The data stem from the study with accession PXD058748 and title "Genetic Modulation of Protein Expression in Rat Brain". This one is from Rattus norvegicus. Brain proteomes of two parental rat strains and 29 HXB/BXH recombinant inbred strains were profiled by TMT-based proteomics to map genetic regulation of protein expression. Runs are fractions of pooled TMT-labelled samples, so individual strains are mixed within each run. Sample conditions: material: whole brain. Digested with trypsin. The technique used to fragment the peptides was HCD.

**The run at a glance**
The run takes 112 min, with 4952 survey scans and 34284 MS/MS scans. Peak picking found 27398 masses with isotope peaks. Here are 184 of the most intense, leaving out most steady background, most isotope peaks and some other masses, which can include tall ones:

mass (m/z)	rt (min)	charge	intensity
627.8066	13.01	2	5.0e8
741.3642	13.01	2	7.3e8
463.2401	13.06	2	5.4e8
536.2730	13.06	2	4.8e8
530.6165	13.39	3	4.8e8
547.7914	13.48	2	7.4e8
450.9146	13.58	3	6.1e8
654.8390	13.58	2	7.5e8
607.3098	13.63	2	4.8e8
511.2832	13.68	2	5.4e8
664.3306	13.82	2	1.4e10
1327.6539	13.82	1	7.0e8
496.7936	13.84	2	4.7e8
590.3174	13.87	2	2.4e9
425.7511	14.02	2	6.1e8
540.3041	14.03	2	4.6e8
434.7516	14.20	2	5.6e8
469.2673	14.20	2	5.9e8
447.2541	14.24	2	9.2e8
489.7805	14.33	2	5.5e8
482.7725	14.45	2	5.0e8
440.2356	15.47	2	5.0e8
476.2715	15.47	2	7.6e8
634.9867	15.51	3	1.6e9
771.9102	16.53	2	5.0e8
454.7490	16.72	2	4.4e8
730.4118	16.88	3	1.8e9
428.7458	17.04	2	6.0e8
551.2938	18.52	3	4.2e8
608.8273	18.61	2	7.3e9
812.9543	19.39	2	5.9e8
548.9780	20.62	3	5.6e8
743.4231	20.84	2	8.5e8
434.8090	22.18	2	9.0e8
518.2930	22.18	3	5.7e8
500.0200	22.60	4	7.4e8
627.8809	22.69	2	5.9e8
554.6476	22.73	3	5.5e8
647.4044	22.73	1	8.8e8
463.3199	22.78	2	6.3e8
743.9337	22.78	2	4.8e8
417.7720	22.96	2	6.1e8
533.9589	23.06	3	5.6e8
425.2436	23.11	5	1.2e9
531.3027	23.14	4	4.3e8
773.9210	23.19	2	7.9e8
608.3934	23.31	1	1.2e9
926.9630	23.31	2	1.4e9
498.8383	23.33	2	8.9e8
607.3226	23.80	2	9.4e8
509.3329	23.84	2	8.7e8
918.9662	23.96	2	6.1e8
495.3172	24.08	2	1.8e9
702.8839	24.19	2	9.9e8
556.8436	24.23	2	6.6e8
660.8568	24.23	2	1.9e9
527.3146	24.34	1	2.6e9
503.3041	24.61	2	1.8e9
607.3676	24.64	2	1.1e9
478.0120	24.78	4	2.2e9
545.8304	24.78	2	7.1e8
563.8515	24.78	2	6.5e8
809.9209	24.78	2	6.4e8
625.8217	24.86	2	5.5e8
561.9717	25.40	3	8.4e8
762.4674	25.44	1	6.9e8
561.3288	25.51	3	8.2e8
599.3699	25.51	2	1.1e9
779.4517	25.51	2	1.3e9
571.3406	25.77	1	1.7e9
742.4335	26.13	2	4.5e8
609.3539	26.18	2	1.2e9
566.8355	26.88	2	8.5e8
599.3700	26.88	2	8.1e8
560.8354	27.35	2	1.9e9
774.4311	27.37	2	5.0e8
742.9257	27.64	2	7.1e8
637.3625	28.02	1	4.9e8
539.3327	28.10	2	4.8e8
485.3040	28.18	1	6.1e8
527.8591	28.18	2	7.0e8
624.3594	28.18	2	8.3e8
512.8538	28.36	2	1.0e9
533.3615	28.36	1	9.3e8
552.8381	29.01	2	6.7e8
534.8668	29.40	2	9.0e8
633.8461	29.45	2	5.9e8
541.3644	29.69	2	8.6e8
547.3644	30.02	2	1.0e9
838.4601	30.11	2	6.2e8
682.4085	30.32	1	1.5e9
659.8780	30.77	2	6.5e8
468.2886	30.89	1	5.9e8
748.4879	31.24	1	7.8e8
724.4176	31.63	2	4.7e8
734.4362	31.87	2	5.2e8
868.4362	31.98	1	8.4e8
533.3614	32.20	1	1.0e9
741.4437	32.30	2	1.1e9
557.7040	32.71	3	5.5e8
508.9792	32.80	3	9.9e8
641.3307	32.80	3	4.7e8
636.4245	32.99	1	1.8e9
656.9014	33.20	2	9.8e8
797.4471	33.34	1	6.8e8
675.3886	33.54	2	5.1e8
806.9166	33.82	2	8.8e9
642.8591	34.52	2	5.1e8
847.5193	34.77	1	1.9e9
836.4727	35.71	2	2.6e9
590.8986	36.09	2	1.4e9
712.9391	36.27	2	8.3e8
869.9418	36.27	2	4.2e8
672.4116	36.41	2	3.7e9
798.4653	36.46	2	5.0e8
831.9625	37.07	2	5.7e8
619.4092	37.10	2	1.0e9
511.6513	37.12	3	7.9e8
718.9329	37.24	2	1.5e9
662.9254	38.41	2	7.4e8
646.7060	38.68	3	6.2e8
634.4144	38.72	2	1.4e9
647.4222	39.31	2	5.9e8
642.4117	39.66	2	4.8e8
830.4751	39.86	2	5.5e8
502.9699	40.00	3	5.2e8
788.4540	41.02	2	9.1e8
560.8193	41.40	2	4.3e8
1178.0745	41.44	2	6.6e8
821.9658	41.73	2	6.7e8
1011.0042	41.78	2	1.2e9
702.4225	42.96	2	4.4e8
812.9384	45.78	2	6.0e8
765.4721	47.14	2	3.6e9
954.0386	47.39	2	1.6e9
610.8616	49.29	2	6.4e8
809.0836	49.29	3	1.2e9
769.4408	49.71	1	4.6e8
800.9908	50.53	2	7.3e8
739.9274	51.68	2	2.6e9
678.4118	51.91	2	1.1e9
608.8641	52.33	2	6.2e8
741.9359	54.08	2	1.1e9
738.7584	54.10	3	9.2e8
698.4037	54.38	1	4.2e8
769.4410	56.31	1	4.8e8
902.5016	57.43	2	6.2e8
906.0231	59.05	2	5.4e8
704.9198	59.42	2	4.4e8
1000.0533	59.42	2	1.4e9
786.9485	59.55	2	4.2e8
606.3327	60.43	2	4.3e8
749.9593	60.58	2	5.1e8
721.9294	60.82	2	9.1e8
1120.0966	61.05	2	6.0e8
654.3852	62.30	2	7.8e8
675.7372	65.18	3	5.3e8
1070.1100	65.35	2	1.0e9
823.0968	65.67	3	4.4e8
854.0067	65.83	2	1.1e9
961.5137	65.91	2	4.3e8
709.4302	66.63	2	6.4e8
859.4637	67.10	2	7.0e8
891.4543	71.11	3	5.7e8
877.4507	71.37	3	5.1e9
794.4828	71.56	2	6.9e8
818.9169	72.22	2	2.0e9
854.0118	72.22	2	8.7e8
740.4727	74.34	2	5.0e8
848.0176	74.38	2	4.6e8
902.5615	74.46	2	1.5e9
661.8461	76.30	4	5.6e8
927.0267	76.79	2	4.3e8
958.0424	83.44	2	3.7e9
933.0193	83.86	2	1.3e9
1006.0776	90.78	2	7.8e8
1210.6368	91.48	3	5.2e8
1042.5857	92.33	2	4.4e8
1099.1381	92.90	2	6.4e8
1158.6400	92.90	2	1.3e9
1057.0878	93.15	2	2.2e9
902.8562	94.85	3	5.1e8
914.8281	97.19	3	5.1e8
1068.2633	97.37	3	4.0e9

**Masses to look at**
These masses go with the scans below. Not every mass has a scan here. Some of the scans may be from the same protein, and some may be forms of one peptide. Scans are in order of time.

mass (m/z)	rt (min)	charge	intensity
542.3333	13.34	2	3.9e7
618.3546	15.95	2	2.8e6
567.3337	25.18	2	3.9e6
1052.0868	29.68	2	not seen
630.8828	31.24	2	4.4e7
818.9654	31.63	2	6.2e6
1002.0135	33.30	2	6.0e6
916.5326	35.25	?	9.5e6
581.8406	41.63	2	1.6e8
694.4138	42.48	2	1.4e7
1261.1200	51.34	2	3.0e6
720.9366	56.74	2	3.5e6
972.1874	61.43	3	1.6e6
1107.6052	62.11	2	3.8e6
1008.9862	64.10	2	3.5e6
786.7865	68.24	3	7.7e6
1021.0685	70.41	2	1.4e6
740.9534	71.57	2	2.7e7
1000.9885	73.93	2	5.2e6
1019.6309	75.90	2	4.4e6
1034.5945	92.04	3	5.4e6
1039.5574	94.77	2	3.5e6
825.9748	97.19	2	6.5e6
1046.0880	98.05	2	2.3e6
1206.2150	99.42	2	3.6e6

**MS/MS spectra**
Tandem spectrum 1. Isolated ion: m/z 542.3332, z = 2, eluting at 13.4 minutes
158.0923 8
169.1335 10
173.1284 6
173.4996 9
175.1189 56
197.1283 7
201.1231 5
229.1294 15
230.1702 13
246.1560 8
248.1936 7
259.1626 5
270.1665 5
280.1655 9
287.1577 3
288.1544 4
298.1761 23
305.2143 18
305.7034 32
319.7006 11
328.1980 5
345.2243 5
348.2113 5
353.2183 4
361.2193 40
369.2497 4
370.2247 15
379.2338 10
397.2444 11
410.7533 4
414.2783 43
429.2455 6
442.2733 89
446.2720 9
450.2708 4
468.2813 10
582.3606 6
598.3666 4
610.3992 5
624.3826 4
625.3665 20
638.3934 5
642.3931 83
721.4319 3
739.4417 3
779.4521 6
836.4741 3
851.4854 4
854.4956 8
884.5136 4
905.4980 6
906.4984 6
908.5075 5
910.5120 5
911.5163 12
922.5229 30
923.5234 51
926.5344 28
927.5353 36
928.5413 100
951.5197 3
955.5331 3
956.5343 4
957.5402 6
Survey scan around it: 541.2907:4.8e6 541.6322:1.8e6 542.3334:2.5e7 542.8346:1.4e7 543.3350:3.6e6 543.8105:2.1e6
Peak annotations:
mz,ion
175.1189,y1 +R
246.1560,y2 +A
345.2243,y3 +V
446.2720,y4 +T
642.3931,y6 +PV
442.2733,b1 +[TMTpro]-H
638.3934,b3 +PV
739.4417,b4 +T
370.2247,b4++
158.0923,y1-NH3
229.1294,y2-NH3
328.1980,y3-NH3
429.2455,y4-NH3
624.3826,y6-H2O
625.3665,y6-NH3
721.4319,b4-H2O
361.2193,b4-H2O++
410.7533,b5-H2O++
414.2783,a1
610.3992,a3
169.1335,internal PV-CO
173.1284,internal VT-CO
197.1283,internal PV
201.1231,internal VT
280.1655,internal PVT-H2O
298.1761,internal PVT
397.2444,internal PVTV
468.2813,internal PVTVA
305.2143,tag ion
Putative peptide: [TMTpro]-HPVTVAR
Confidence: 98%
Source protein: Versican core protein (Fragments) (Vcan, Q9ERB4)

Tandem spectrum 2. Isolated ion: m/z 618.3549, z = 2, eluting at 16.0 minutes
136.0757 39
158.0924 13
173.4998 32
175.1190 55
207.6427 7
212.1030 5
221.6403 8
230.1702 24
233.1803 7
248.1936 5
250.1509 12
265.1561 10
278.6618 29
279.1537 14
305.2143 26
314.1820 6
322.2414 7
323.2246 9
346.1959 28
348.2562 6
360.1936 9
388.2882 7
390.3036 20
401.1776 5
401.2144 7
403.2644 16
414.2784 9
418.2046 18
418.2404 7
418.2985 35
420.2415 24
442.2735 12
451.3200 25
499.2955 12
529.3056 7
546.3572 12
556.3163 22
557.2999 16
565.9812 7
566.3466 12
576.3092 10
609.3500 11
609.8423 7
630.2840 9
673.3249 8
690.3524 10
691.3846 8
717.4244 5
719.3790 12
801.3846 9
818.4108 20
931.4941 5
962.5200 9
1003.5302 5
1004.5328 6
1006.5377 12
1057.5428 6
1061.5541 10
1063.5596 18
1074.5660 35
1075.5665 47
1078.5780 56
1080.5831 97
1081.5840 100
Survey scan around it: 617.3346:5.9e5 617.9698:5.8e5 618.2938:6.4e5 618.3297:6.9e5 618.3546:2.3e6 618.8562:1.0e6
Peak annotations:
mz,ion
175.1190,y1 +R
418.2404,y4 +SGV
576.3092,y6 +GT
690.3524,y7 +N
818.4108,y8 +Q
418.2985,b1 +[TMTpro]-I
546.3572,b2 +Q
717.4244,b4 +NG
962.5200,b7 +TSG
158.0924,y1-NH3
314.1820,y3-NH3
401.2144,y4-NH3
673.3249,y7-NH3
801.3846,y8-NH3
390.3036,a1
609.3500,p-H2O++
609.8423,p-NH3++
401.1776,internal QNGT
305.2143,tag ion
Putative peptide: [TMTpro]-IQNGTSGVR
Confidence: 99%
Source protein: Heterogeneous nuclear ribonucleoprotein H2 (Hnrnph2, Q6AY09)

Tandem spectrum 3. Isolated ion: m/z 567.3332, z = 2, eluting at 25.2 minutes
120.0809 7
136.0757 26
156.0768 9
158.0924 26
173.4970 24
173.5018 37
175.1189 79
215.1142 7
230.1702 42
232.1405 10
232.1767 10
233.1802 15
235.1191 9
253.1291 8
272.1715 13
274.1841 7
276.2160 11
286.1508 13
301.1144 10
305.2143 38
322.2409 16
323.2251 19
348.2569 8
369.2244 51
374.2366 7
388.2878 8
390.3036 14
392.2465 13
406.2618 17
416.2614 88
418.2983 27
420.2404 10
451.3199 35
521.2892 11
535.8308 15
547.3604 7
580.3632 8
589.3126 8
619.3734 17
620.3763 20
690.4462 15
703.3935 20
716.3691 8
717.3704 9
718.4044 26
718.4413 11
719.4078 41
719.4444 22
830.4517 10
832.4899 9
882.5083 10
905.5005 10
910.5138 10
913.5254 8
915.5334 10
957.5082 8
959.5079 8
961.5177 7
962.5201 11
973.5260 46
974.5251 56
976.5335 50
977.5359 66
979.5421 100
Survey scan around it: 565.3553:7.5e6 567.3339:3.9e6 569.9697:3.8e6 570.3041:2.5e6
Peak annotations:
mz,ion
175.1189,y1 +R
232.1405,y2 +G
416.2614,y4 +IA
716.3691,y7 +NAD
418.2983,b1 +[TMTpro]-I
718.4044,b4 +NAD
158.0924,y1-NH3
215.1142,y2-NH3
286.1508,y3-NH3
390.3036,a1
301.1144,internal NAD
305.2143,tag ion
Putative peptide: [TMTpro]-INADIAGR
Confidence: 35%
Other contenders: [TMTpro]-IQGDLAGR (confidence 25%); something else (confidence 40%)

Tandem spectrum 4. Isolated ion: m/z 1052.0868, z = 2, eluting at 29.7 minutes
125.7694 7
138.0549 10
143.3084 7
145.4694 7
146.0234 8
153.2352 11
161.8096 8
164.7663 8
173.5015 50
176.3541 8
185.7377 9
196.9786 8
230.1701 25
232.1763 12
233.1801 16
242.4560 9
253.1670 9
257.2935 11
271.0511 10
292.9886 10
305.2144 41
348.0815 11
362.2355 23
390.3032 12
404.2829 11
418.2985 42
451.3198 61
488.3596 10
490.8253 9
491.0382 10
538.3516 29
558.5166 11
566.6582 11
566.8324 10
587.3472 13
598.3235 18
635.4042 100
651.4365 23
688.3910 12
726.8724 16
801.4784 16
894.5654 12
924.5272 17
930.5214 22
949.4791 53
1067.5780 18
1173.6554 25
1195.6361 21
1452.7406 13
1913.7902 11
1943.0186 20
Peak annotations:
mz,ion
451.3198,y1 +K[TMTpro]
538.3516,y2 +S
651.4365,y3 +I
1173.6554,y7
362.2355,b1 +[TMTpro]-G
587.3472,b4 +PGA
688.3910,b5 +T
801.4784,b6 +L
930.5214,b7 +E
1067.5780,b8 +H
1195.6361,b9 +Q
598.3235,b9++
1452.7406,b11 +QE
726.8724,b11++
305.2144,tag ion
Putative peptide: [TMTpro]-GPGATLEHQQEISK[TMTpro]
Confidence: 99%
Source protein: Serine/threonine-protein kinase MRCK beta (Cdc42bpb, Q7TT49)

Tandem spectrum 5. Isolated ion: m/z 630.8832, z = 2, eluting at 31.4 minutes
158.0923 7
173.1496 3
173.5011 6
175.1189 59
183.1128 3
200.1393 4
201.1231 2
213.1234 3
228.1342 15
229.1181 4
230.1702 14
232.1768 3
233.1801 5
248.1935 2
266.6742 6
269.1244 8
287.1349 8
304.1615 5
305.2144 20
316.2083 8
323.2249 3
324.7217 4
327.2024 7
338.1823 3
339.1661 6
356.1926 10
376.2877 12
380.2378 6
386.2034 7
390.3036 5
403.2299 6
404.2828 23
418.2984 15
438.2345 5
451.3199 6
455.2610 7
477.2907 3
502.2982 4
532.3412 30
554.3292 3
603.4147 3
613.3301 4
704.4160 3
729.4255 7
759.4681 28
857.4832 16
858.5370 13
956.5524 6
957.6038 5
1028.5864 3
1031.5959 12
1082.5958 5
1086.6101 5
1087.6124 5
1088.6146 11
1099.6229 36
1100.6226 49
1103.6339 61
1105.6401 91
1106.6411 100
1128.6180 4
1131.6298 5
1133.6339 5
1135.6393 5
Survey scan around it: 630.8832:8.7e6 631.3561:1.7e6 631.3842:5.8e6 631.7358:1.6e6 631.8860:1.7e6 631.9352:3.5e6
Peak annotations:
mz,ion
175.1189,y1 +R
304.1615,y2 +E
403.2299,y3 +V
502.2982,y4 +V
729.4255,y6 +VQ
857.4832,y7 +Q
404.2828,b1 +[TMTpro]-V
532.3412,b2 +Q
759.4681,b4 +VQ
858.5370,b5 +V
957.6038,b6 +V
158.0923,y1-NH3
287.1349,y2-NH3
386.2034,y3-NH3
613.3301,y5-NH3
376.2877,a1
603.4147,a3
327.2024,internal VQV
356.1926,internal QVQ
455.2610,internal QVQV
305.2144,tag ion
Putative peptide: [TMTpro]-VQVQVVER
Confidence: 99%
Source protein: Flotillin-1 (Flot1, Q9Z1E1)

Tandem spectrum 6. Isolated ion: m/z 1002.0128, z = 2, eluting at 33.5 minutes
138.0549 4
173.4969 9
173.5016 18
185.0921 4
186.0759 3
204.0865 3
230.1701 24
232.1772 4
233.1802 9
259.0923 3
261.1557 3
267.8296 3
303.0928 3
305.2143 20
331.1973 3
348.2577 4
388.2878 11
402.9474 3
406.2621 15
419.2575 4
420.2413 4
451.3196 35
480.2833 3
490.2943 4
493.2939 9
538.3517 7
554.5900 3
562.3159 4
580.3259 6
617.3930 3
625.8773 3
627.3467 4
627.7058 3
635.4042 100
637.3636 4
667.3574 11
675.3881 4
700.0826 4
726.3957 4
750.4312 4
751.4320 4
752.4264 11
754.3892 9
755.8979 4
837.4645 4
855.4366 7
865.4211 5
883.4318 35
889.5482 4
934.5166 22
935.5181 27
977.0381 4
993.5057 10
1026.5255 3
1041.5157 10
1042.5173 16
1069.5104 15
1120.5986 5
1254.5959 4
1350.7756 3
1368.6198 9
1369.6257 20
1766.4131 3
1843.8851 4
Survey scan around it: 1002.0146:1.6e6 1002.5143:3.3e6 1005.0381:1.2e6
Peak annotations:
mz,ion
451.3196,y1 +K[TMTpro]
538.3517,y2 +S
635.4042,y3 +P
750.4312,y4 +D
837.4645,y5 +S
934.5166,y6 +P
1120.5986,y7 +W
406.2621,b1 +[TMTpro]-T
493.2939,b2 +S
580.3259,b3 +S
667.3574,b4 +S
754.3892,b5 +S
883.4318,b6 +E
1069.5104,b7 +W
1368.6198,b10 +PSD
617.3930,y3-H2O
562.3159,b3-H2O
865.4211,b6-H2O
726.3957,a5
855.4366,a6
1041.5157,a7
993.5057,p-NH3++
185.0921,internal PS
305.2143,tag ion
Putative peptide: [TMTpro]-TSSSSEWPSDPSK[TMTpro]
Confidence: 99%
Source protein: TIAM Rac1 associated GEF 2 (Tiam2, D3ZMS5)

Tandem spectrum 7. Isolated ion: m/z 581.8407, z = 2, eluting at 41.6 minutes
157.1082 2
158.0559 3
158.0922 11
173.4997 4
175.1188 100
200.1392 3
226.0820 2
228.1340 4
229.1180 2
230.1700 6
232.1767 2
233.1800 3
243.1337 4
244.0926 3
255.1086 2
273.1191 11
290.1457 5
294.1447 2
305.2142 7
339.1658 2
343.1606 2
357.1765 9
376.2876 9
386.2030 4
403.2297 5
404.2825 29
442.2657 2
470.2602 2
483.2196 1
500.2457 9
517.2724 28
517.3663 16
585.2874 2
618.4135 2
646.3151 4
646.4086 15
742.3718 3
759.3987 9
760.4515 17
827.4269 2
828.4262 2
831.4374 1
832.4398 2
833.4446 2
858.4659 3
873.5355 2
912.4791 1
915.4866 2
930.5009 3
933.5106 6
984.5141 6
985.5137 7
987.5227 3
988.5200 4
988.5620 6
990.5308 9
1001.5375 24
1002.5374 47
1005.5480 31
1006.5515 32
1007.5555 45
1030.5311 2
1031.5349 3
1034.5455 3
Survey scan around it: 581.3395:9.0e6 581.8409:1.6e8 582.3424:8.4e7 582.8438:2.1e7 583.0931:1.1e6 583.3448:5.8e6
Peak annotations:
mz,ion
175.1188,y1 +R
290.1457,y2 +D
403.2297,y3 +L
517.2724,y4 +N
646.3151,y5 +E
759.3987,y6 +L
404.2825,b1 +[TMTpro]-V
517.3663,b2 +L
646.4086,b3 +E
760.4515,b4 +N
873.5355,b5 +L
988.5620,b6 +D
157.1082,y1-H2O
158.0922,y1-NH3
273.1191,y2-NH3
386.2030,y3-NH3
500.2457,y4-NH3
742.3718,y6-NH3
376.2876,a1
618.4135,a3
200.1392,internal NL-CO
226.0820,internal EN-H2O
228.1340,internal NL
229.1180,internal LD
243.1337,internal LE
244.0926,internal EN
339.1658,internal LEN-H2O
343.1606,internal NLD
357.1765,internal LEN
470.2602,internal LENL
305.2142,tag ion
Putative peptide: [TMTpro]-VLENLDR
Confidence: 99%
Source protein: Bri3 binding protein (Bri3bp, Q5U3Z5)

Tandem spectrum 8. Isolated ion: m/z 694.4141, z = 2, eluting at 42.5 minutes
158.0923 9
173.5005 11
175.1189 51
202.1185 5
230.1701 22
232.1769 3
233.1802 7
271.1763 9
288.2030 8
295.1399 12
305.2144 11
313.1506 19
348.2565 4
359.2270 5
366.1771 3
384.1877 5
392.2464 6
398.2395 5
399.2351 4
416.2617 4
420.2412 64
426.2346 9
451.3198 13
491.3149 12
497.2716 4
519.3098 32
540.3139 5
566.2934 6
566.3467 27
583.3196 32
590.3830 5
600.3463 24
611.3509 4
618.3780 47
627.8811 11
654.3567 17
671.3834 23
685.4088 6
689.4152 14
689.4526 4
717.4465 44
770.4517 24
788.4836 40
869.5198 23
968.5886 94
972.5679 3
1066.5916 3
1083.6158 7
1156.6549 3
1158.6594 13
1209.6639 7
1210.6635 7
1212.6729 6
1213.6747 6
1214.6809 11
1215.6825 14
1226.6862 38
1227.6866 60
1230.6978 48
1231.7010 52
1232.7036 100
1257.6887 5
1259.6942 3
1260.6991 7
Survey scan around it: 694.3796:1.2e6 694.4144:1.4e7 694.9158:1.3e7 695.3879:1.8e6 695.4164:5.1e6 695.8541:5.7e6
Peak annotations:
mz,ion
175.1189,y1 +R
288.2030,y2 +L
416.2617,y3 +Q
600.3463,y5 +PS
671.3834,y6 +A
770.4517,y7 +V
869.5198,y8 +V
968.5886,y9 +V
420.2412,b1 +[TMTpro]-D
519.3098,b2 +V
618.3780,b3 +V
717.4465,b4 +V
788.4836,b5 +A
972.5679,b7 +PS
158.0923,y1-NH3
271.1763,y2-NH3
399.2351,y3-NH3
583.3196,y5-NH3
654.3567,y6-NH3
392.2464,a1
491.3149,a2
590.3830,a3
689.4526,a4
685.4088,p-H2O++
295.1399,internal PSQ-H2O
313.1506,internal PSQ
384.1877,internal APSQ
426.2346,internal PSQL
305.2144,tag ion
Putative peptide: [TMTpro]-DVVVAPSQLR
Confidence: 99%
Source protein: RIMS binding protein 2 (Rimbp2, D4A2L1)

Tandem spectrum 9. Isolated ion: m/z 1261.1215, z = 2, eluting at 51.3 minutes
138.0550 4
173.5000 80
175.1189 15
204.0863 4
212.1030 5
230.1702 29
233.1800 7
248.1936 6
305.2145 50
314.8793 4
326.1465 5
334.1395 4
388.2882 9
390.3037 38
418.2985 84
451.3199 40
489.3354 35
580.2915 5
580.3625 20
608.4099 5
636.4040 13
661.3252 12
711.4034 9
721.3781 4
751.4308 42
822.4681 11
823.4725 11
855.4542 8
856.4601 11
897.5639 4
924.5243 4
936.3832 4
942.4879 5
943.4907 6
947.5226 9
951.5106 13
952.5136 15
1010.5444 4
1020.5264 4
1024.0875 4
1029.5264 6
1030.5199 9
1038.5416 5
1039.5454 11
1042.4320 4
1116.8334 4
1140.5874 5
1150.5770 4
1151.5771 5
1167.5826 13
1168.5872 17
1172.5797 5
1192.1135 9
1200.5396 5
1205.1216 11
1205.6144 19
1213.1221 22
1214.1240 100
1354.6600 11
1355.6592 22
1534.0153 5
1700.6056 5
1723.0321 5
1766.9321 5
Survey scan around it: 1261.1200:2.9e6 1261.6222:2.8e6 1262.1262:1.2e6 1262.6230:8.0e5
Peak annotations:
mz,ion
451.3199,y1 +K[TMTpro]
580.3625,y2 +E
711.4034,y3 +M
855.4542,y5 +GS
942.4879,y6 +S
1029.5264,y7 +S
1354.6600,y10 +PNN
418.2985,b1 +[TMTpro]-I
489.3354,b2 +A
636.4040,b3 +F
751.4308,b4 +D
822.4681,b5 +A
951.5106,b6 +E
1038.5416,b7 +S
1167.5826,b8 +E
1020.5264,b7-H2O
390.3037,a1
608.4099,a3
1010.5444,a7
326.1465,internal PNN
334.1395,internal AFD
305.2145,tag ion
823.4725,b5 isotope
952.5136,b6 isotope
1168.5872,b8 isotope
Putative peptide: [TMTpro]-IAFDAESEPNNSSGSMEK[TMTpro]
Confidence: 99%
Source protein: Engulfment and cell motility 1 (Elmo1, G8CYZ7)

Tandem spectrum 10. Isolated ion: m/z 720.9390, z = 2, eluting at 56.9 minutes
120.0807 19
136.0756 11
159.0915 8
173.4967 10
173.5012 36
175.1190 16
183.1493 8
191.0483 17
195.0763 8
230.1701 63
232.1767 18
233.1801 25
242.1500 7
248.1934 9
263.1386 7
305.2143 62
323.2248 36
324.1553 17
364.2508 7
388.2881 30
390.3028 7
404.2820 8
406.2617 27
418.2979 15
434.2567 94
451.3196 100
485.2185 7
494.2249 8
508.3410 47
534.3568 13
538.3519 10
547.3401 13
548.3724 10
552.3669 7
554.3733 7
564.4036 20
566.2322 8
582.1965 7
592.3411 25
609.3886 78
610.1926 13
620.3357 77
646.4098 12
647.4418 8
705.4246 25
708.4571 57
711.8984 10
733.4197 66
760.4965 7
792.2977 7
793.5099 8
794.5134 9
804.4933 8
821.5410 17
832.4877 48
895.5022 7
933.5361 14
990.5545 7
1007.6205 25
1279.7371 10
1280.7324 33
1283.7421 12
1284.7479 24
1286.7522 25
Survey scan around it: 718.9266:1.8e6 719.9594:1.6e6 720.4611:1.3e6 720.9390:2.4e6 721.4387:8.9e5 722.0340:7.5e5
Peak annotations:
mz,ion
451.3196,y1 +K[TMTpro]
508.3410,y2 +G
609.3886,y3 +T
708.4571,y4 +V
821.5410,y5 +I
1007.6205,y6 +W
434.2567,b1 +[TMTpro]-E
620.3357,b2 +W
733.4197,b3 +I
832.4877,b4 +V
933.5361,b5 +T
990.5545,b6 +G
406.2617,a1
592.3411,a2
705.4246,a3
804.4933,a4
159.0915,immonium W
305.2143,tag ion
Putative peptide: [TMTpro]-EWIVTGK[TMTpro]
Confidence: 99%
Source protein: Spermatogenesis associated, serine-rich 2 (Spats2, A0A8I6ANK6)

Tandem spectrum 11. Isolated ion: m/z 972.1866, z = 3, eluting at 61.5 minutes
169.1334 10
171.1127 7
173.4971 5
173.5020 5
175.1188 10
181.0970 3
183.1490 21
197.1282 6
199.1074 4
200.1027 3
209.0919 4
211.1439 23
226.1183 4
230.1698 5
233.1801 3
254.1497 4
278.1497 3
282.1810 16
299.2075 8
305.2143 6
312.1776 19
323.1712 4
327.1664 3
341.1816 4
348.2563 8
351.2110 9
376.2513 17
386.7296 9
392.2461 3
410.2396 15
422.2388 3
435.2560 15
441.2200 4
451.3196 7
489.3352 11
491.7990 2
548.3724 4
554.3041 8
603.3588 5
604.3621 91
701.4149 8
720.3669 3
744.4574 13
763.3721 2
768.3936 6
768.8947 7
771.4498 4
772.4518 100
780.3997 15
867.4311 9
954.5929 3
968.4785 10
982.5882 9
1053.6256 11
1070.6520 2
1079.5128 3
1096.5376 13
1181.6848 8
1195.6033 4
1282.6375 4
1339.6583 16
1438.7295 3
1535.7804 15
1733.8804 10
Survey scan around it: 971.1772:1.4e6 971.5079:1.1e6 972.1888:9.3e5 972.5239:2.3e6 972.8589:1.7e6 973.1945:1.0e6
Peak annotations:
mz,ion
175.1188,y1 +R
312.1776,y2 +H
441.2200,y3 +E
554.3041,y4 +L
780.3997,y6 +PE
867.4311,y7 +S
968.4785,y8 +T
1096.5376,y9 +Q
1195.6033,y10 +V
1282.6375,y11 +S
1339.6583,y12 +G
1438.7295,y13 +V
1535.7804,y14 +P
768.3936,y14++
1733.8804,y16 +PT
376.2513,b1 +[TMTpro]-A
489.3352,b2 +L
604.3621,b3 +D
701.4149,b4 +P
772.4518,b5 +A
982.5882,b7 +PL
1053.6256,b8 +A
1181.6848,b9 +Q
763.3721,y6-NH3
1079.5128,y9-NH3
348.2563,a1
744.4574,a5
954.5929,a7
169.1334,internal PV-CO
171.1127,internal PT-CO
181.0970,internal PT-H2O
183.1490,internal PL-CO
197.1282,internal PV
199.1074,internal PT
200.1027,internal AQ
211.1439,internal PL
226.1183,internal QP
254.1497,internal PVG
282.1810,internal APL
327.1664,internal QPT
341.1816,internal PVGS
410.2396,internal PLAQ
305.2143,tag ion
768.8947,y14++ isotope
Putative peptide: [TMTpro]-ALDPAPLAQPTPVGSVQTSPELEHR
Confidence: 99%
Source protein: Transmembrane protein 266 (Tmem266, D3ZYW8)

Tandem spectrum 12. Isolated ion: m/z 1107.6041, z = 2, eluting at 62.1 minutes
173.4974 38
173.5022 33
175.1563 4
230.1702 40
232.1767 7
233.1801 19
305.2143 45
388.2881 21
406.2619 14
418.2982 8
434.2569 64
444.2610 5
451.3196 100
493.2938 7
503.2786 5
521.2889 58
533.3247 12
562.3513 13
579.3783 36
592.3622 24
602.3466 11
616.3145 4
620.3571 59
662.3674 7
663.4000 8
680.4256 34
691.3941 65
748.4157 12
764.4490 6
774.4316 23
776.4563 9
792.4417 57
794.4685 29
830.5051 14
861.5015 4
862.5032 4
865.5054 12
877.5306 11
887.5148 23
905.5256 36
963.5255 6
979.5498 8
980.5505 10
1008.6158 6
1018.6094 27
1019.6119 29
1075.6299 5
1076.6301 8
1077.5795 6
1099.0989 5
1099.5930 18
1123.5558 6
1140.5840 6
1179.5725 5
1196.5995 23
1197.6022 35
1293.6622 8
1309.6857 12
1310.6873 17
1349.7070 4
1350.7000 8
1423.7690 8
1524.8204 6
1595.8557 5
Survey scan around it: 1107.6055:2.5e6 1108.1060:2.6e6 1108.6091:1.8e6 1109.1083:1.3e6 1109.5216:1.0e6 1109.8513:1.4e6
Peak annotations:
mz,ion
451.3196,y1 +K[TMTpro]
579.3783,y2 +Q
680.4256,y3 +T
794.4685,y4 +N
865.5054,y5 +A
979.5498,y6 +N
1196.5995,y8 +GC[Carbamidomethyl]
1309.6857,y9 +L
434.2569,b1 +[TMTpro]-E
521.2889,b2 +S
620.3571,b3 +V
691.3941,b4 +A
792.4417,b5 +T
905.5256,b6 +L
1018.6094,b7 +L
1075.6299,b8 +G
1349.7070,b10 +C[Carbamidomethyl]N
562.3513,y2-NH3
663.4000,y3-NH3
776.4563,y4-H2O
1179.5725,y8-NH3
503.2786,b2-H2O
602.3466,b3-H2O
774.4316,b5-H2O
887.5148,b6-H2O
406.2619,a1
493.2938,a2
592.3622,a3
764.4490,a5
877.5306,a6
1099.0989,p-NH3++
305.2143,tag ion
1019.6119,b7 isotope
1197.6022,y8 isotope
1310.6873,y9 isotope
Putative peptide: [TMTpro]-ESVATLLGC[Carbamidomethyl]NANTQK[TMTpro]
Confidence: 99%
Source protein: Double zinc ribbon and ankyrin repeat-containing protein 1 (Dzank1, D4A039)

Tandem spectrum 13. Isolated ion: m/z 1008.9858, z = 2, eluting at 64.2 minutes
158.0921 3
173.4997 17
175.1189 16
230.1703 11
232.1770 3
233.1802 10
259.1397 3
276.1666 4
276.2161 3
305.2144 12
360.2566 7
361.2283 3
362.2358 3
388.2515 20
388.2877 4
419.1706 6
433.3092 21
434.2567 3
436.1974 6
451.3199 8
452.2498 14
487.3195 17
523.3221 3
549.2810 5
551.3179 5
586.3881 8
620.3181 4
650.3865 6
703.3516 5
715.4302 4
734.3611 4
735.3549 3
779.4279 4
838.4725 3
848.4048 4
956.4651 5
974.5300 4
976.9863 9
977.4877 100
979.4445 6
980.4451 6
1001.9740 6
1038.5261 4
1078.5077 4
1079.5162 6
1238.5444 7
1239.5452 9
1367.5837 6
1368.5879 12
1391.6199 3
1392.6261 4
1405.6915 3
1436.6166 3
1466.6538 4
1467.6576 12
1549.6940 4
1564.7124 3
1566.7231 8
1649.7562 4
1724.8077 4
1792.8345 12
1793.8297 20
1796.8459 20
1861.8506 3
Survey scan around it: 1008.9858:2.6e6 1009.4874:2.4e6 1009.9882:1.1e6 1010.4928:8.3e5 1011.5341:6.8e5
Peak annotations:
mz,ion
175.1189,y1 +R
276.1666,y2 +T
436.1974,y3 +C[Carbamidomethyl]
549.2810,y4 +I
620.3181,y5 +A
734.3611,y6 +N
848.4048,y7 +N
979.4445,y8 +M
1078.5077,y9 +V
1238.5444,y10 +C[Carbamidomethyl]
1367.5837,y11 +E
1466.6538,y12 +V
452.2498,b1 +[TMTpro]-M[Oxidation]
551.3179,b2 +V
650.3865,b3 +V
779.4279,b4 +E
1038.5261,b6 +C[Carbamidomethyl]V
158.0921,y1-NH3
259.1397,y2-NH3
419.1706,y3-NH3
487.3195,b2-CH4SO
586.3881,b3-CH4SO
715.4302,b4-CH4SO
974.5300,b6-CH4SO
523.3221,a2
976.9863,p-CH4SO++
305.2144,tag ion
980.4451,y8 isotope
1079.5162,y9 isotope
1239.5452,y10 isotope
Putative peptide: [TMTpro]-M[Oxidation]VVEC[Carbamidomethyl]VMNNAIC[Carbamidomethyl]TR
Confidence: 99%
Source protein: Fatty acid-binding protein 5 (Fabp5, P55053)

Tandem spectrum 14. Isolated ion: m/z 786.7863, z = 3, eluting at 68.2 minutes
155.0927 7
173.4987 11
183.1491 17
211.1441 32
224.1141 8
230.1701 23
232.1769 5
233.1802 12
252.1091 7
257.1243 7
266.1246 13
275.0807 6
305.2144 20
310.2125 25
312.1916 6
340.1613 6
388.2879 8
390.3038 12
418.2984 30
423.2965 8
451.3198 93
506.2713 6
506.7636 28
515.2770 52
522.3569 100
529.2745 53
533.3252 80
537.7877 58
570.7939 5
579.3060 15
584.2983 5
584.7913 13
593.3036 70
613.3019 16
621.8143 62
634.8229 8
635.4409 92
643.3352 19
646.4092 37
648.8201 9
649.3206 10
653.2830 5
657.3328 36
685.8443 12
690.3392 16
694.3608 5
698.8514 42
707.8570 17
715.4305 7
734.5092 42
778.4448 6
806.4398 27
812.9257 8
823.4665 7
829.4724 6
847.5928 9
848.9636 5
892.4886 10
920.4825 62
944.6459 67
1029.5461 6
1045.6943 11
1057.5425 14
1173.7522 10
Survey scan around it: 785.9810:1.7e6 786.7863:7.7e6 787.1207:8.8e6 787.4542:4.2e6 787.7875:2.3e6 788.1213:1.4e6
Peak annotations:
mz,ion
451.3198,y1 +K[TMTpro]
522.3569,y2 +A
635.4409,y3 +L
734.5092,y4 +V
847.5928,y5 +L
944.6459,y6 +P
1045.6943,y7 +T
1173.7522,y9 +GA
418.2984,b1 +[TMTpro]-I
533.3252,b2 +D
646.4092,b3 +I
806.4398,b4 +C[Carbamidomethyl]
920.4825,b5 +N
1057.5425,b6 +H
529.2745,b6++
593.3036,b7++ +Q
621.8143,b8++ +G
657.3328,b9++ +A
707.8570,b10++ +T
812.9257,b12++ +PL
584.2983,b7-H2O++
584.7913,b7-NH3++
613.3019,b8-NH3++
648.8201,b9-NH3++
698.8514,b10-H2O++
390.3038,a1
778.4448,a4
892.4886,a5
1029.5461,a6
183.1491,internal PL-CO
211.1441,internal PL
224.1141,internal NH-CO
252.1091,internal NH
257.1243,internal QGA
266.1246,internal HQ
275.0807,internal C[Carbamidomethyl]N
310.2125,internal PLV
312.1916,internal TPL
423.2965,internal PLVL
305.2144,tag ion
649.3206,b9-NH3++ isotope
Putative peptide: [TMTpro]-IDIC[Carbamidomethyl]NHQGATPLVLAK[TMTpro]
Confidence: 99%
Source protein: Ankyrin repeat domain-containing protein 46 (Ankrd46, Q76K24)

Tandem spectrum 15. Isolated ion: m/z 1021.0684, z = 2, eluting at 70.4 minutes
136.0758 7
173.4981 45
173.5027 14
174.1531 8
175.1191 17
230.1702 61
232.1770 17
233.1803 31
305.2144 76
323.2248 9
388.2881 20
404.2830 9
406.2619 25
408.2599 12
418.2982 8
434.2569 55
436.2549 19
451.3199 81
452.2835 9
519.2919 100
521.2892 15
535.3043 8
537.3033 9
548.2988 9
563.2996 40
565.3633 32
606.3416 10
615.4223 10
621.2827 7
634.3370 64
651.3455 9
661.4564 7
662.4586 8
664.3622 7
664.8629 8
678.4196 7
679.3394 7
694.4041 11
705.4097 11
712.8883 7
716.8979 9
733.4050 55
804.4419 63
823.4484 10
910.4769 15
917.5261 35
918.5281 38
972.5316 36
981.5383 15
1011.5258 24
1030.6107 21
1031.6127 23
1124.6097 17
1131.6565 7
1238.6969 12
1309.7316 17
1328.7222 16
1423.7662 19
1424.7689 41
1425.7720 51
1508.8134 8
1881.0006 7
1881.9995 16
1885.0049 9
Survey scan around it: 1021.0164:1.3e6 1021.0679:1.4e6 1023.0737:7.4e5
Peak annotations:
mz,ion
451.3199,y1 +K[TMTpro]
565.3633,y2 +N
694.4041,y3 +E
823.4484,y4 +E
910.4769,y5 +S
1011.5258,y6 +T
1124.6097,y7 +L
434.2569,b1 +[TMTpro]-E
563.2996,b2 +E
634.3370,b3 +A
733.4050,b4 +V
804.4419,b5 +A
917.5261,b6 +L
1030.6107,b7 +L
1131.6565,b8 +T
406.2619,a1
535.3043,a2
606.3416,a3
705.4097,a4
305.2144,tag ion
918.5281,b6 isotope
1031.6127,b7 isotope
Putative peptide: [TMTpro]-EEAVALLTSEENK[TMTpro]
Confidence: 99%
Source protein: E3 ubiquitin-protein ligase PDZRN3 (Pdzrn3, P68907)

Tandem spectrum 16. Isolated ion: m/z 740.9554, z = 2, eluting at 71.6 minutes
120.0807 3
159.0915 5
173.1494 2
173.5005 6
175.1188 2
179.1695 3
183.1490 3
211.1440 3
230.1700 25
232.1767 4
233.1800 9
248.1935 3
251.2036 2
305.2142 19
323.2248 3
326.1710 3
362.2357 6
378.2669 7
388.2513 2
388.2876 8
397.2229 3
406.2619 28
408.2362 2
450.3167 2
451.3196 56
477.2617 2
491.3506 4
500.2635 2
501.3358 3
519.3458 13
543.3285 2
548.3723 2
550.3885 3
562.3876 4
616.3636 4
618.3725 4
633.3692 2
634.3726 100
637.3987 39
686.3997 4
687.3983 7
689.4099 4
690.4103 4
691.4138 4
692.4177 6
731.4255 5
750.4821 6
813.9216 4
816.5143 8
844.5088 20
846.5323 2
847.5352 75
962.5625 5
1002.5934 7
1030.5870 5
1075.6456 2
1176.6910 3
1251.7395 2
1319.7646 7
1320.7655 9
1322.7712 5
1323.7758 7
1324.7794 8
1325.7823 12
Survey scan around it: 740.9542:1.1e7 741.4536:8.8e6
Peak annotations:
mz,ion
451.3196,y1 +K[TMTpro]
637.3987,y2 +W
750.4821,y3 +L
847.5352,y4 +P
962.5625,y5 +D
1075.6456,y6 +L
406.2619,b1 +[TMTpro]-T
519.3458,b2 +L
634.3726,b3 +D
731.4255,b4 +P
844.5088,b5 +L
1030.5870,b6 +W
501.3358,b2-H2O
616.3636,b3-H2O
378.2669,a1
491.3506,a2
816.5143,a5
1002.5934,a6
183.1490,internal PL-CO
211.1440,internal PL
326.1710,internal LDP
397.2229,internal PLW
159.0915,immonium W
305.2142,tag ion
Putative peptide: [TMTpro]-TLDPLWK[TMTpro]
Confidence: 99%
Source protein: Serine/threonine-protein kinase MRCK beta (Cdc42bpb, Q7TT49)

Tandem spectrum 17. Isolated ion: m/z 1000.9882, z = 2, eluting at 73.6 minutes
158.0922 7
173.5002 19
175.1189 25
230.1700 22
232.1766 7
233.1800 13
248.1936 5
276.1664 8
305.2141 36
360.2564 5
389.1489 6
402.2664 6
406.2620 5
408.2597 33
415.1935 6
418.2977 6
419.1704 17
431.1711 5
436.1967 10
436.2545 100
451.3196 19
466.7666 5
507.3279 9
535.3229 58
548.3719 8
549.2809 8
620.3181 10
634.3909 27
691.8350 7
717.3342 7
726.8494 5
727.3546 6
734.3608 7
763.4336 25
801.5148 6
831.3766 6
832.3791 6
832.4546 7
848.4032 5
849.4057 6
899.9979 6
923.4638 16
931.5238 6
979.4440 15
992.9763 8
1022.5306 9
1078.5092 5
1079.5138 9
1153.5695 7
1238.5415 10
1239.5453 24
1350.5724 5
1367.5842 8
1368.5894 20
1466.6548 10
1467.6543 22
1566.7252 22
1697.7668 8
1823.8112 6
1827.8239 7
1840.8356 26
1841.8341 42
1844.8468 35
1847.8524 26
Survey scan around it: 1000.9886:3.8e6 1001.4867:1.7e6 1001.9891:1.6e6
Compared with scan 13, this peptide measures about 16.00 Da lighter. Recurring here: scan 13's y5, y6, y7, y8, y9, y10, y11 and y12. Shifted by that mass: scan 13's b1 to 436.2545, b2 to 535.3229, b3 to 634.3909, b4 to 763.4336, b6 to 1022.5306.
Peak annotations:
mz,ion
175.1189,y1 +R
276.1664,y2 +T
436.1967,y3 +C[Carbamidomethyl]
549.2809,y4 +I
620.3181,y5 +A
734.3608,y6 +N
848.4032,y7 +N
979.4440,y8 +M
1078.5092,y9 +V
1238.5415,y10 +C[Carbamidomethyl]
1367.5842,y11 +E
1466.6548,y12 +V
436.2545,b1 +[TMTpro]-M
535.3229,b2 +V
634.3909,b3 +V
763.4336,b4 +E
923.4638,b5 +C[Carbamidomethyl]
1022.5306,b6 +V
1153.5695,b7 +M
158.0922,y1-NH3
419.1704,y3-NH3
717.3342,y6-NH3
831.3766,y7-NH3
408.2597,a1
507.3279,a2
389.1489,internal VEC[Carbamidomethyl]
431.1711,internal MNNA
305.2141,tag ion
Putative peptide: [TMTpro]-MVVEC[Carbamidomethyl]VMNNAIC[Carbamidomethyl]TR
Confidence: 99%
Source protein: Fatty acid-binding protein 5 (Fabp5, P55053)

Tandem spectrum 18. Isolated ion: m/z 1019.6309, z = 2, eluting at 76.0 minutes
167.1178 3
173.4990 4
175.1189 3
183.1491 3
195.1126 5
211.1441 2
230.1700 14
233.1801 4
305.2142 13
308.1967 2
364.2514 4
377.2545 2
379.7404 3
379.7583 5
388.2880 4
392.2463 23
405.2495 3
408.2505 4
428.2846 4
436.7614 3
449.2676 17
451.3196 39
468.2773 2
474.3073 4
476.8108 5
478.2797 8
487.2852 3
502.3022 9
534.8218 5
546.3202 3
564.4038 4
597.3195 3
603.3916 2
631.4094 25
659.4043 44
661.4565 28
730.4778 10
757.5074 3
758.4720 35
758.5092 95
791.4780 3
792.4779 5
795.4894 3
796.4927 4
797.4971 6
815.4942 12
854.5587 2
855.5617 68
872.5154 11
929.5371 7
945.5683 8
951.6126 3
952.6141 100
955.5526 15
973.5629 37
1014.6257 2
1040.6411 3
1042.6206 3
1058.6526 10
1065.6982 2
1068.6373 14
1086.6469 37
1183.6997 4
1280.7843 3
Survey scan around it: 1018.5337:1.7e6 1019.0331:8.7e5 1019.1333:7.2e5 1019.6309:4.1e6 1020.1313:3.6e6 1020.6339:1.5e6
Peak annotations:
mz,ion
451.3196,y1 +K[TMTpro]
564.4038,y2 +I
661.4565,y3 +P
758.5092,y4 +P
855.5617,y5 +P
952.6141,y6 +P
1065.6982,y7 +L
1280.7843,y10 +GGT
392.2463,b1 +[TMTpro]-S
449.2676,b2 +G
546.3202,b3 +P
659.4043,b4 +I
758.4720,b5 +V
815.4942,b6 +G
872.5154,b7 +G
973.5629,b8 +T
1086.6469,b9 +L
1183.6997,b10 +P
955.5526,b8-H2O
1068.6373,b9-H2O
364.2514,a1
631.4094,a4
730.4778,a5
945.5683,a8
1058.6526,a9
167.1178,internal PP-CO
183.1491,internal PI-CO
195.1126,internal PP
211.1441,internal PI
308.1967,internal LPP
405.2495,internal LPPP
502.3022,internal PPPPI
305.2142,tag ion
Putative peptide: [TMTpro]-SGPIVGGTLPPPPIK[TMTpro]
Confidence: 99%
Source protein: YTH domain-containing family protein (Ythdf1, F7F2Q6)

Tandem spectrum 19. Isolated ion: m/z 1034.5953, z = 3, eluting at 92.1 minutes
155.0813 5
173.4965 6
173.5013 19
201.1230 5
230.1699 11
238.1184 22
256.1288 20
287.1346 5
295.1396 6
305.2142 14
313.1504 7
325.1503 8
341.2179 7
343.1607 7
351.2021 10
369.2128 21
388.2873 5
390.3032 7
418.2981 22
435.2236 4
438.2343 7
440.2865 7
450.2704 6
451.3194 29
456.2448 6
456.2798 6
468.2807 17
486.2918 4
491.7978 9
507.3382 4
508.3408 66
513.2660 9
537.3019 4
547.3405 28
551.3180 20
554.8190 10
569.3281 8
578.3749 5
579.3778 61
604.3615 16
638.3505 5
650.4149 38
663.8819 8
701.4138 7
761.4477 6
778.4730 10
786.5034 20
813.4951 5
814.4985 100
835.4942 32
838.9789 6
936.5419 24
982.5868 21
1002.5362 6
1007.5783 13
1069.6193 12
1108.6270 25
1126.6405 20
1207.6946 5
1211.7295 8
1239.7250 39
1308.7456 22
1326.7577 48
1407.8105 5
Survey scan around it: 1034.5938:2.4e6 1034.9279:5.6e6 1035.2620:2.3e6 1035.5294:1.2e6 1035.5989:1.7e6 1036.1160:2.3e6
Peak annotations:
mz,ion
451.3194,y1 +K[TMTpro]
508.3408,y2 +G
579.3778,y3 +A
650.4149,y4 +A
778.4730,y5 +Q
835.4942,y6 +G
936.5419,y7 +T
1007.5783,y8 +A
1108.6270,y9 +T
554.8190,y9++
1207.6946,y10 +V
1308.7456,y11 +T
1407.8105,y12 +V
418.2981,b1 +[TMTpro]-L
547.3405,b2 +E
604.3615,b3 +G
701.4138,b4 +P
814.4985,b5 +L
982.5868,b7 +PA
1069.6193,b8 +S
1126.6405,b9 +G
1239.7250,b10 +I
1326.7577,b11 +S
761.4477,y5-NH3
390.3032,a1
786.5034,a5
1211.7295,a10
155.0813,internal GP
201.1230,internal IS
238.1184,internal PAS-H2O
256.1288,internal PAS
287.1346,internal TGQ
313.1504,internal PASG
343.1607,internal SPGT
369.2128,internal LPAS
468.2807,internal PGTLV
513.2660,internal PASGIS
569.3281,internal PGTLVT
305.2142,tag ion
Putative peptide: [TMTpro]-LEGPLPASGISPGTLVTVTATGQAAGK[TMTpro]
Confidence: 99%
Source protein: Iron-sulfur cluster assembly factor IBA57, mitochondrial (Iba57, D4ADG2)

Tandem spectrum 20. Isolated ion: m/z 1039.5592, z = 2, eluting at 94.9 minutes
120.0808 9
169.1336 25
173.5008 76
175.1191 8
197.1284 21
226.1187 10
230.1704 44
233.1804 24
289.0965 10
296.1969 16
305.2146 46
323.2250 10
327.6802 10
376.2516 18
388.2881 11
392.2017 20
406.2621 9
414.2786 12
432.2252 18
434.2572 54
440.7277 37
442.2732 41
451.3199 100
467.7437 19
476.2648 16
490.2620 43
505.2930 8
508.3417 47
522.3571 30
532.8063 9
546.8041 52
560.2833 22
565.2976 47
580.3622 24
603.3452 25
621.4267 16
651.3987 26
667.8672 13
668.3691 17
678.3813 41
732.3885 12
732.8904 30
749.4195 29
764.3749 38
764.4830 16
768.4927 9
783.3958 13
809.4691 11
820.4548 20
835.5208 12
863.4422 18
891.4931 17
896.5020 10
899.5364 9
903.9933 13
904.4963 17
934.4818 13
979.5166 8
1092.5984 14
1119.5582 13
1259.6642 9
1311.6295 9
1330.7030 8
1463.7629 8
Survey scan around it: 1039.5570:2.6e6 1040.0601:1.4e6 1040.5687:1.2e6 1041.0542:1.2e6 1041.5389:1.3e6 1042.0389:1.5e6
Peak annotations:
mz,ion
451.3199,y1 +K[TMTpro]
508.3417,y2 +G
621.4267,y3 +L
768.4927,y4 +F
899.5364,y5 +M
434.2572,b1 +[TMTpro]-E
565.2976,b2 +M
678.3813,b3 +L
749.4195,b4 +A
820.4548,b5 +A
891.4931,b6 +A
406.2621,a1
392.2017,internal MFL
120.0808,immonium F
305.2146,tag ion
Putative peptide: [TMTpro]-EMLAAAC[Carbamidomethyl]QMFLGK[TMTpro]
Confidence: 99%
Source protein: Flotillin-1 (Flot1, Q9Z1E1)

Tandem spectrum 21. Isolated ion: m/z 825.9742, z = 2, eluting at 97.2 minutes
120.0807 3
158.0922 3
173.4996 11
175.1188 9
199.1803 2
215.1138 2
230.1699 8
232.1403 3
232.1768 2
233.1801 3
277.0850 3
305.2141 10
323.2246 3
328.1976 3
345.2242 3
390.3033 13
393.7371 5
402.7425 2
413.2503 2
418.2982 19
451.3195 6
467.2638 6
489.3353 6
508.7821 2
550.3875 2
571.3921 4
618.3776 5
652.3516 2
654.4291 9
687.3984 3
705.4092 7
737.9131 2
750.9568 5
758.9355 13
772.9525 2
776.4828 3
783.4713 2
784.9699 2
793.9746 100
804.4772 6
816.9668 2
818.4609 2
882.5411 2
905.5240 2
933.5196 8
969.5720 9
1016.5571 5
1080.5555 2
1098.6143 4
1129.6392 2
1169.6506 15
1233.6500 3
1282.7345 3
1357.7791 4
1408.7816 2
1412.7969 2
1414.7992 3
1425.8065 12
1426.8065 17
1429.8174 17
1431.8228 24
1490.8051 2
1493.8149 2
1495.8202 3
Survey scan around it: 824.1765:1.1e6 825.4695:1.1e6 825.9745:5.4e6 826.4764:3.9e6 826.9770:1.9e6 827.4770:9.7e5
Peak annotations:
mz,ion
175.1188,y1 +R
232.1403,y2 +G
345.2242,y3 +L
571.3921,y5 +LI
1233.6500,y11
418.2982,b1 +[TMTpro]-I
489.3353,b2 +A
618.3776,b3 +E
705.4092,b4 +S
804.4772,b5 +V
933.5196,b6 +E
1080.5555,b7 +M[Oxidation]
158.0922,y1-NH3
215.1138,y2-NH3
328.1976,y3-NH3
654.4291,y6-CH4SO
783.4713,y7-CH4SO
882.5411,y8-CH4SO
969.5720,y9-CH4SO
1098.6143,y10-CH4SO
1169.6506,y11-CH4SO
687.3984,b4-H2O
1016.5571,b7-CH4SO
1129.6392,b8-CH4SO
390.3033,a1
776.4828,a5
905.5240,a6
793.9746,p-CH4SO++
816.9668,p-H2O++
305.2141,tag ion
Putative peptide: [TMTpro]-IAESVEM[Oxidation]LILGR
Confidence: 99%
Source protein: Solute carrier family 2, facilitated glucose transporter member 3 (Slc2a3, Q07647)

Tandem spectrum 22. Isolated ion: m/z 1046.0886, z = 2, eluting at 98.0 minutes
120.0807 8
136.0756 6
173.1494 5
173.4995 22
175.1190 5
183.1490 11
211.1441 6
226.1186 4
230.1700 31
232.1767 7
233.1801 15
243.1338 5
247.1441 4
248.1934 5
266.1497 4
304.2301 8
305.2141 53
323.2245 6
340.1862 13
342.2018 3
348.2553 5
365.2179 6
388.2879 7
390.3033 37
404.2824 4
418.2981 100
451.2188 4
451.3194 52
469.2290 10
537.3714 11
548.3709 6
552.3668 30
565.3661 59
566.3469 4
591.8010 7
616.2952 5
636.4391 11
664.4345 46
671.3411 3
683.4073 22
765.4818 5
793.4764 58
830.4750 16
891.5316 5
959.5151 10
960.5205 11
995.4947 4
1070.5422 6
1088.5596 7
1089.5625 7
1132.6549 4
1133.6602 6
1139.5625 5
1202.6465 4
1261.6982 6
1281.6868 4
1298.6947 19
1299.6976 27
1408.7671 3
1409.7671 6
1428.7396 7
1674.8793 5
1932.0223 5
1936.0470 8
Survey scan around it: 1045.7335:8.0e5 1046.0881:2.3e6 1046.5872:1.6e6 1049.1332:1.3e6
Peak annotations:
mz,ion
451.3194,y1 +K[TMTpro]
552.3668,y2 +T
683.4073,y3 +M
830.4750,y4 +F
959.5151,y5 +E
1088.5596,y6 +E
1298.6947,y8 +PL
418.2981,b1 +[TMTpro]-L
565.3661,b2 +F
664.4345,b3 +V
793.4764,b4 +E
1132.6549,b7 +PLE
1261.6982,b8 +E
1408.7671,b9 +F
1070.5422,y6-H2O
390.3033,a1
537.3714,a2
636.4391,a3
765.4818,a4
183.1490,internal PL-CO
211.1441,internal PL
243.1338,internal LE
247.1441,internal FV
340.1862,internal EPL
469.2290,internal EPLE
616.2952,internal PLEEF
120.0807,immonium F
305.2141,tag ion
960.5205,y5 isotope
1089.5625,y6 isotope
1299.6976,y8 isotope
1409.7671,b9 isotope
Putative peptide: [TMTpro]-LFVEPLEEFMTK[TMTpro]
Confidence: 99%
Source protein: Conserved oligomeric Golgi complex subunit 3 (Cog3, A0ABK0LEZ8)

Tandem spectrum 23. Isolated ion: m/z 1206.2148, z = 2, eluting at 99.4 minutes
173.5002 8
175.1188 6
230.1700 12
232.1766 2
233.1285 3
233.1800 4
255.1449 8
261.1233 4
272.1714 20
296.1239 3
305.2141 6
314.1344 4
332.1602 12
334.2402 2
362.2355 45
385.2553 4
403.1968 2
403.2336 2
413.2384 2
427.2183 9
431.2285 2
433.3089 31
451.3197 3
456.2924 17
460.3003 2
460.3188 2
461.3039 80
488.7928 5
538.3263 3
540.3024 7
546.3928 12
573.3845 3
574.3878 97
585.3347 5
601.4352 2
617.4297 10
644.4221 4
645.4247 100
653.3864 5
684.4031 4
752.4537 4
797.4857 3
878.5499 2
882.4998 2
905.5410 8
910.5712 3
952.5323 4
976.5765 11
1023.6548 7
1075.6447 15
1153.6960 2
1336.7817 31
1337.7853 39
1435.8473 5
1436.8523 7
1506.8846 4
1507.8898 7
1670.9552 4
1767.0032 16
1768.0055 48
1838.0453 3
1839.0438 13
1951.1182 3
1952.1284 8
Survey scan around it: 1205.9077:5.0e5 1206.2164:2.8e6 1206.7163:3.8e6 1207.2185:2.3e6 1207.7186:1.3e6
Peak annotations:
mz,ion
175.1188,y1 +R
272.1714,y2 +P
385.2553,y3 +I
456.2924,y4 +A
585.3347,y5 +E
684.4031,y6 +V
797.4857,y7 +L
910.5712,y8 +L
1023.6548,y9 +L
1336.7817,y12 +PSE
1435.8473,y13 +V
1506.8846,y14 +A
1767.0032,y16 +PY
1838.0453,y17 +A
1951.1182,y18 +L
362.2355,b1 +[TMTpro]-G
461.3039,b2 +V
574.3878,b3 +L
645.4247,b4 +A
905.5410,b6 +PY
976.5765,b7 +A
1075.6447,b8 +V
255.1449,y2-NH3
334.2402,a1
433.3089,a2
546.3928,a3
617.4297,a4
233.1285,internal PY-CO
261.1233,internal PY
296.1239,internal PSE-H2O
314.1344,internal PSE
332.1602,internal APY
403.1968,internal APYA
413.2384,internal LVEA
427.2183,internal PSEL
431.2285,internal PYAV
540.3024,internal PSELL
653.3864,internal PSELLL
305.2141,tag ion
1337.7853,y12 isotope
1436.8523,y13 isotope
Putative peptide: [TMTpro]-GVLAPYAVPSELLLVEAIPR
Confidence: 99%
Source protein: Acyl-CoA synthetase family member 3 (Acsf3, D3ZUX7)

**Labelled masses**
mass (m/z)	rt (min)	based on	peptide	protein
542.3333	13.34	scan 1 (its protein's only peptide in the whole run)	[TMTpro]-HPVTVAR	Vcan (rests on one peptide)
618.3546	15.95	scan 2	[TMTpro]-IQNGTSGVR	Hnrnph2
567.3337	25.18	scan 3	[TMTpro]-INADIAGR (only a guess)	-
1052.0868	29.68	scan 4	[TMTpro]-GPGATLEHQQEISK[TMTpro]	Cdc42bpb
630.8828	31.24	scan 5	[TMTpro]-VQVQVVER	Flot1
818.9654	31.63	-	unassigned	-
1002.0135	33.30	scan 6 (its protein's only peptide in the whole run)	[TMTpro]-TSSSSEWPSDPSK[TMTpro]	Tiam2 (rests on one peptide)
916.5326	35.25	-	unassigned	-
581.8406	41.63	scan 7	[TMTpro]-VLENLDR	Bri3bp
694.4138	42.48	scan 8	[TMTpro]-DVVVAPSQLR	Rimbp2
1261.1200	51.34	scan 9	[TMTpro]-IAFDAESEPNNSSGSMEK[TMTpro]	Elmo1
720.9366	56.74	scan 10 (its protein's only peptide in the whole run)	[TMTpro]-EWIVTGK[TMTpro]	Spats2 (rests on one peptide)
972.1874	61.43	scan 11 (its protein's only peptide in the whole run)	[TMTpro]-ALDPAPLAQPTPVGSVQTSPELEHR	Tmem266 (rests on one peptide)
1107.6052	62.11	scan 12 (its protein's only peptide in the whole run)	[TMTpro]-ESVATLLGC[Carbamidomethyl]NANTQK[TMTpro]	Dzank1 (rests on one peptide)
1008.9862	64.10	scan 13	[TMTpro]-M[Oxidation]VVEC[Carbamidomethyl]VMNNAIC[Carbamidomethyl]TR	Fabp5
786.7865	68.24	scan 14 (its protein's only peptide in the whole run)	[TMTpro]-IDIC[Carbamidomethyl]NHQGATPLVLAK[TMTpro]	Ankrd46 (rests on one peptide)
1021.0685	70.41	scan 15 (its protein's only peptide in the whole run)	[TMTpro]-EEAVALLTSEENK[TMTpro]	Pdzrn3 (rests on one peptide)
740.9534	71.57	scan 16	[TMTpro]-TLDPLWK[TMTpro]	Cdc42bpb
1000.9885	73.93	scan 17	[TMTpro]-MVVEC[Carbamidomethyl]VMNNAIC[Carbamidomethyl]TR	Fabp5
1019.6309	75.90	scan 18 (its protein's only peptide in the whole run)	[TMTpro]-SGPIVGGTLPPPPIK[TMTpro]	Ythdf1 (rests on one peptide)
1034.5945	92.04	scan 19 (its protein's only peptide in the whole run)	[TMTpro]-LEGPLPASGISPGTLVTVTATGQAAGK[TMTpro]	Iba57 (rests on one peptide)
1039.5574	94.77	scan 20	[TMTpro]-EMLAAAC[Carbamidomethyl]QMFLGK[TMTpro]	Flot1
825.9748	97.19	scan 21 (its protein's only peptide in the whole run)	[TMTpro]-IAESVEM[Oxidation]LILGR	Slc2a3 (rests on one peptide)
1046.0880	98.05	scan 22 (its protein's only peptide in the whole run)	[TMTpro]-LFVEPLEEFMTK[TMTpro]	Cog3 (rests on one peptide)
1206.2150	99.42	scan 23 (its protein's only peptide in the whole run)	[TMTpro]-GVLAPYAVPSELLLVEAIPR	Acsf3 (rests on one peptide)

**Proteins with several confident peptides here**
- Scans 4 and 16: 2 peptides of Serine/threonine-protein kinase MRCK beta (Cdc42bpb, Q7TT49). These scans cover residues 672-685 and 858-864 of its 1713 residues.
- Scans 5 and 20: 2 peptides of Flotillin-1 (Flot1, Q9Z1E1). These scans cover residues 79-91 and 254-261 of its 428 residues.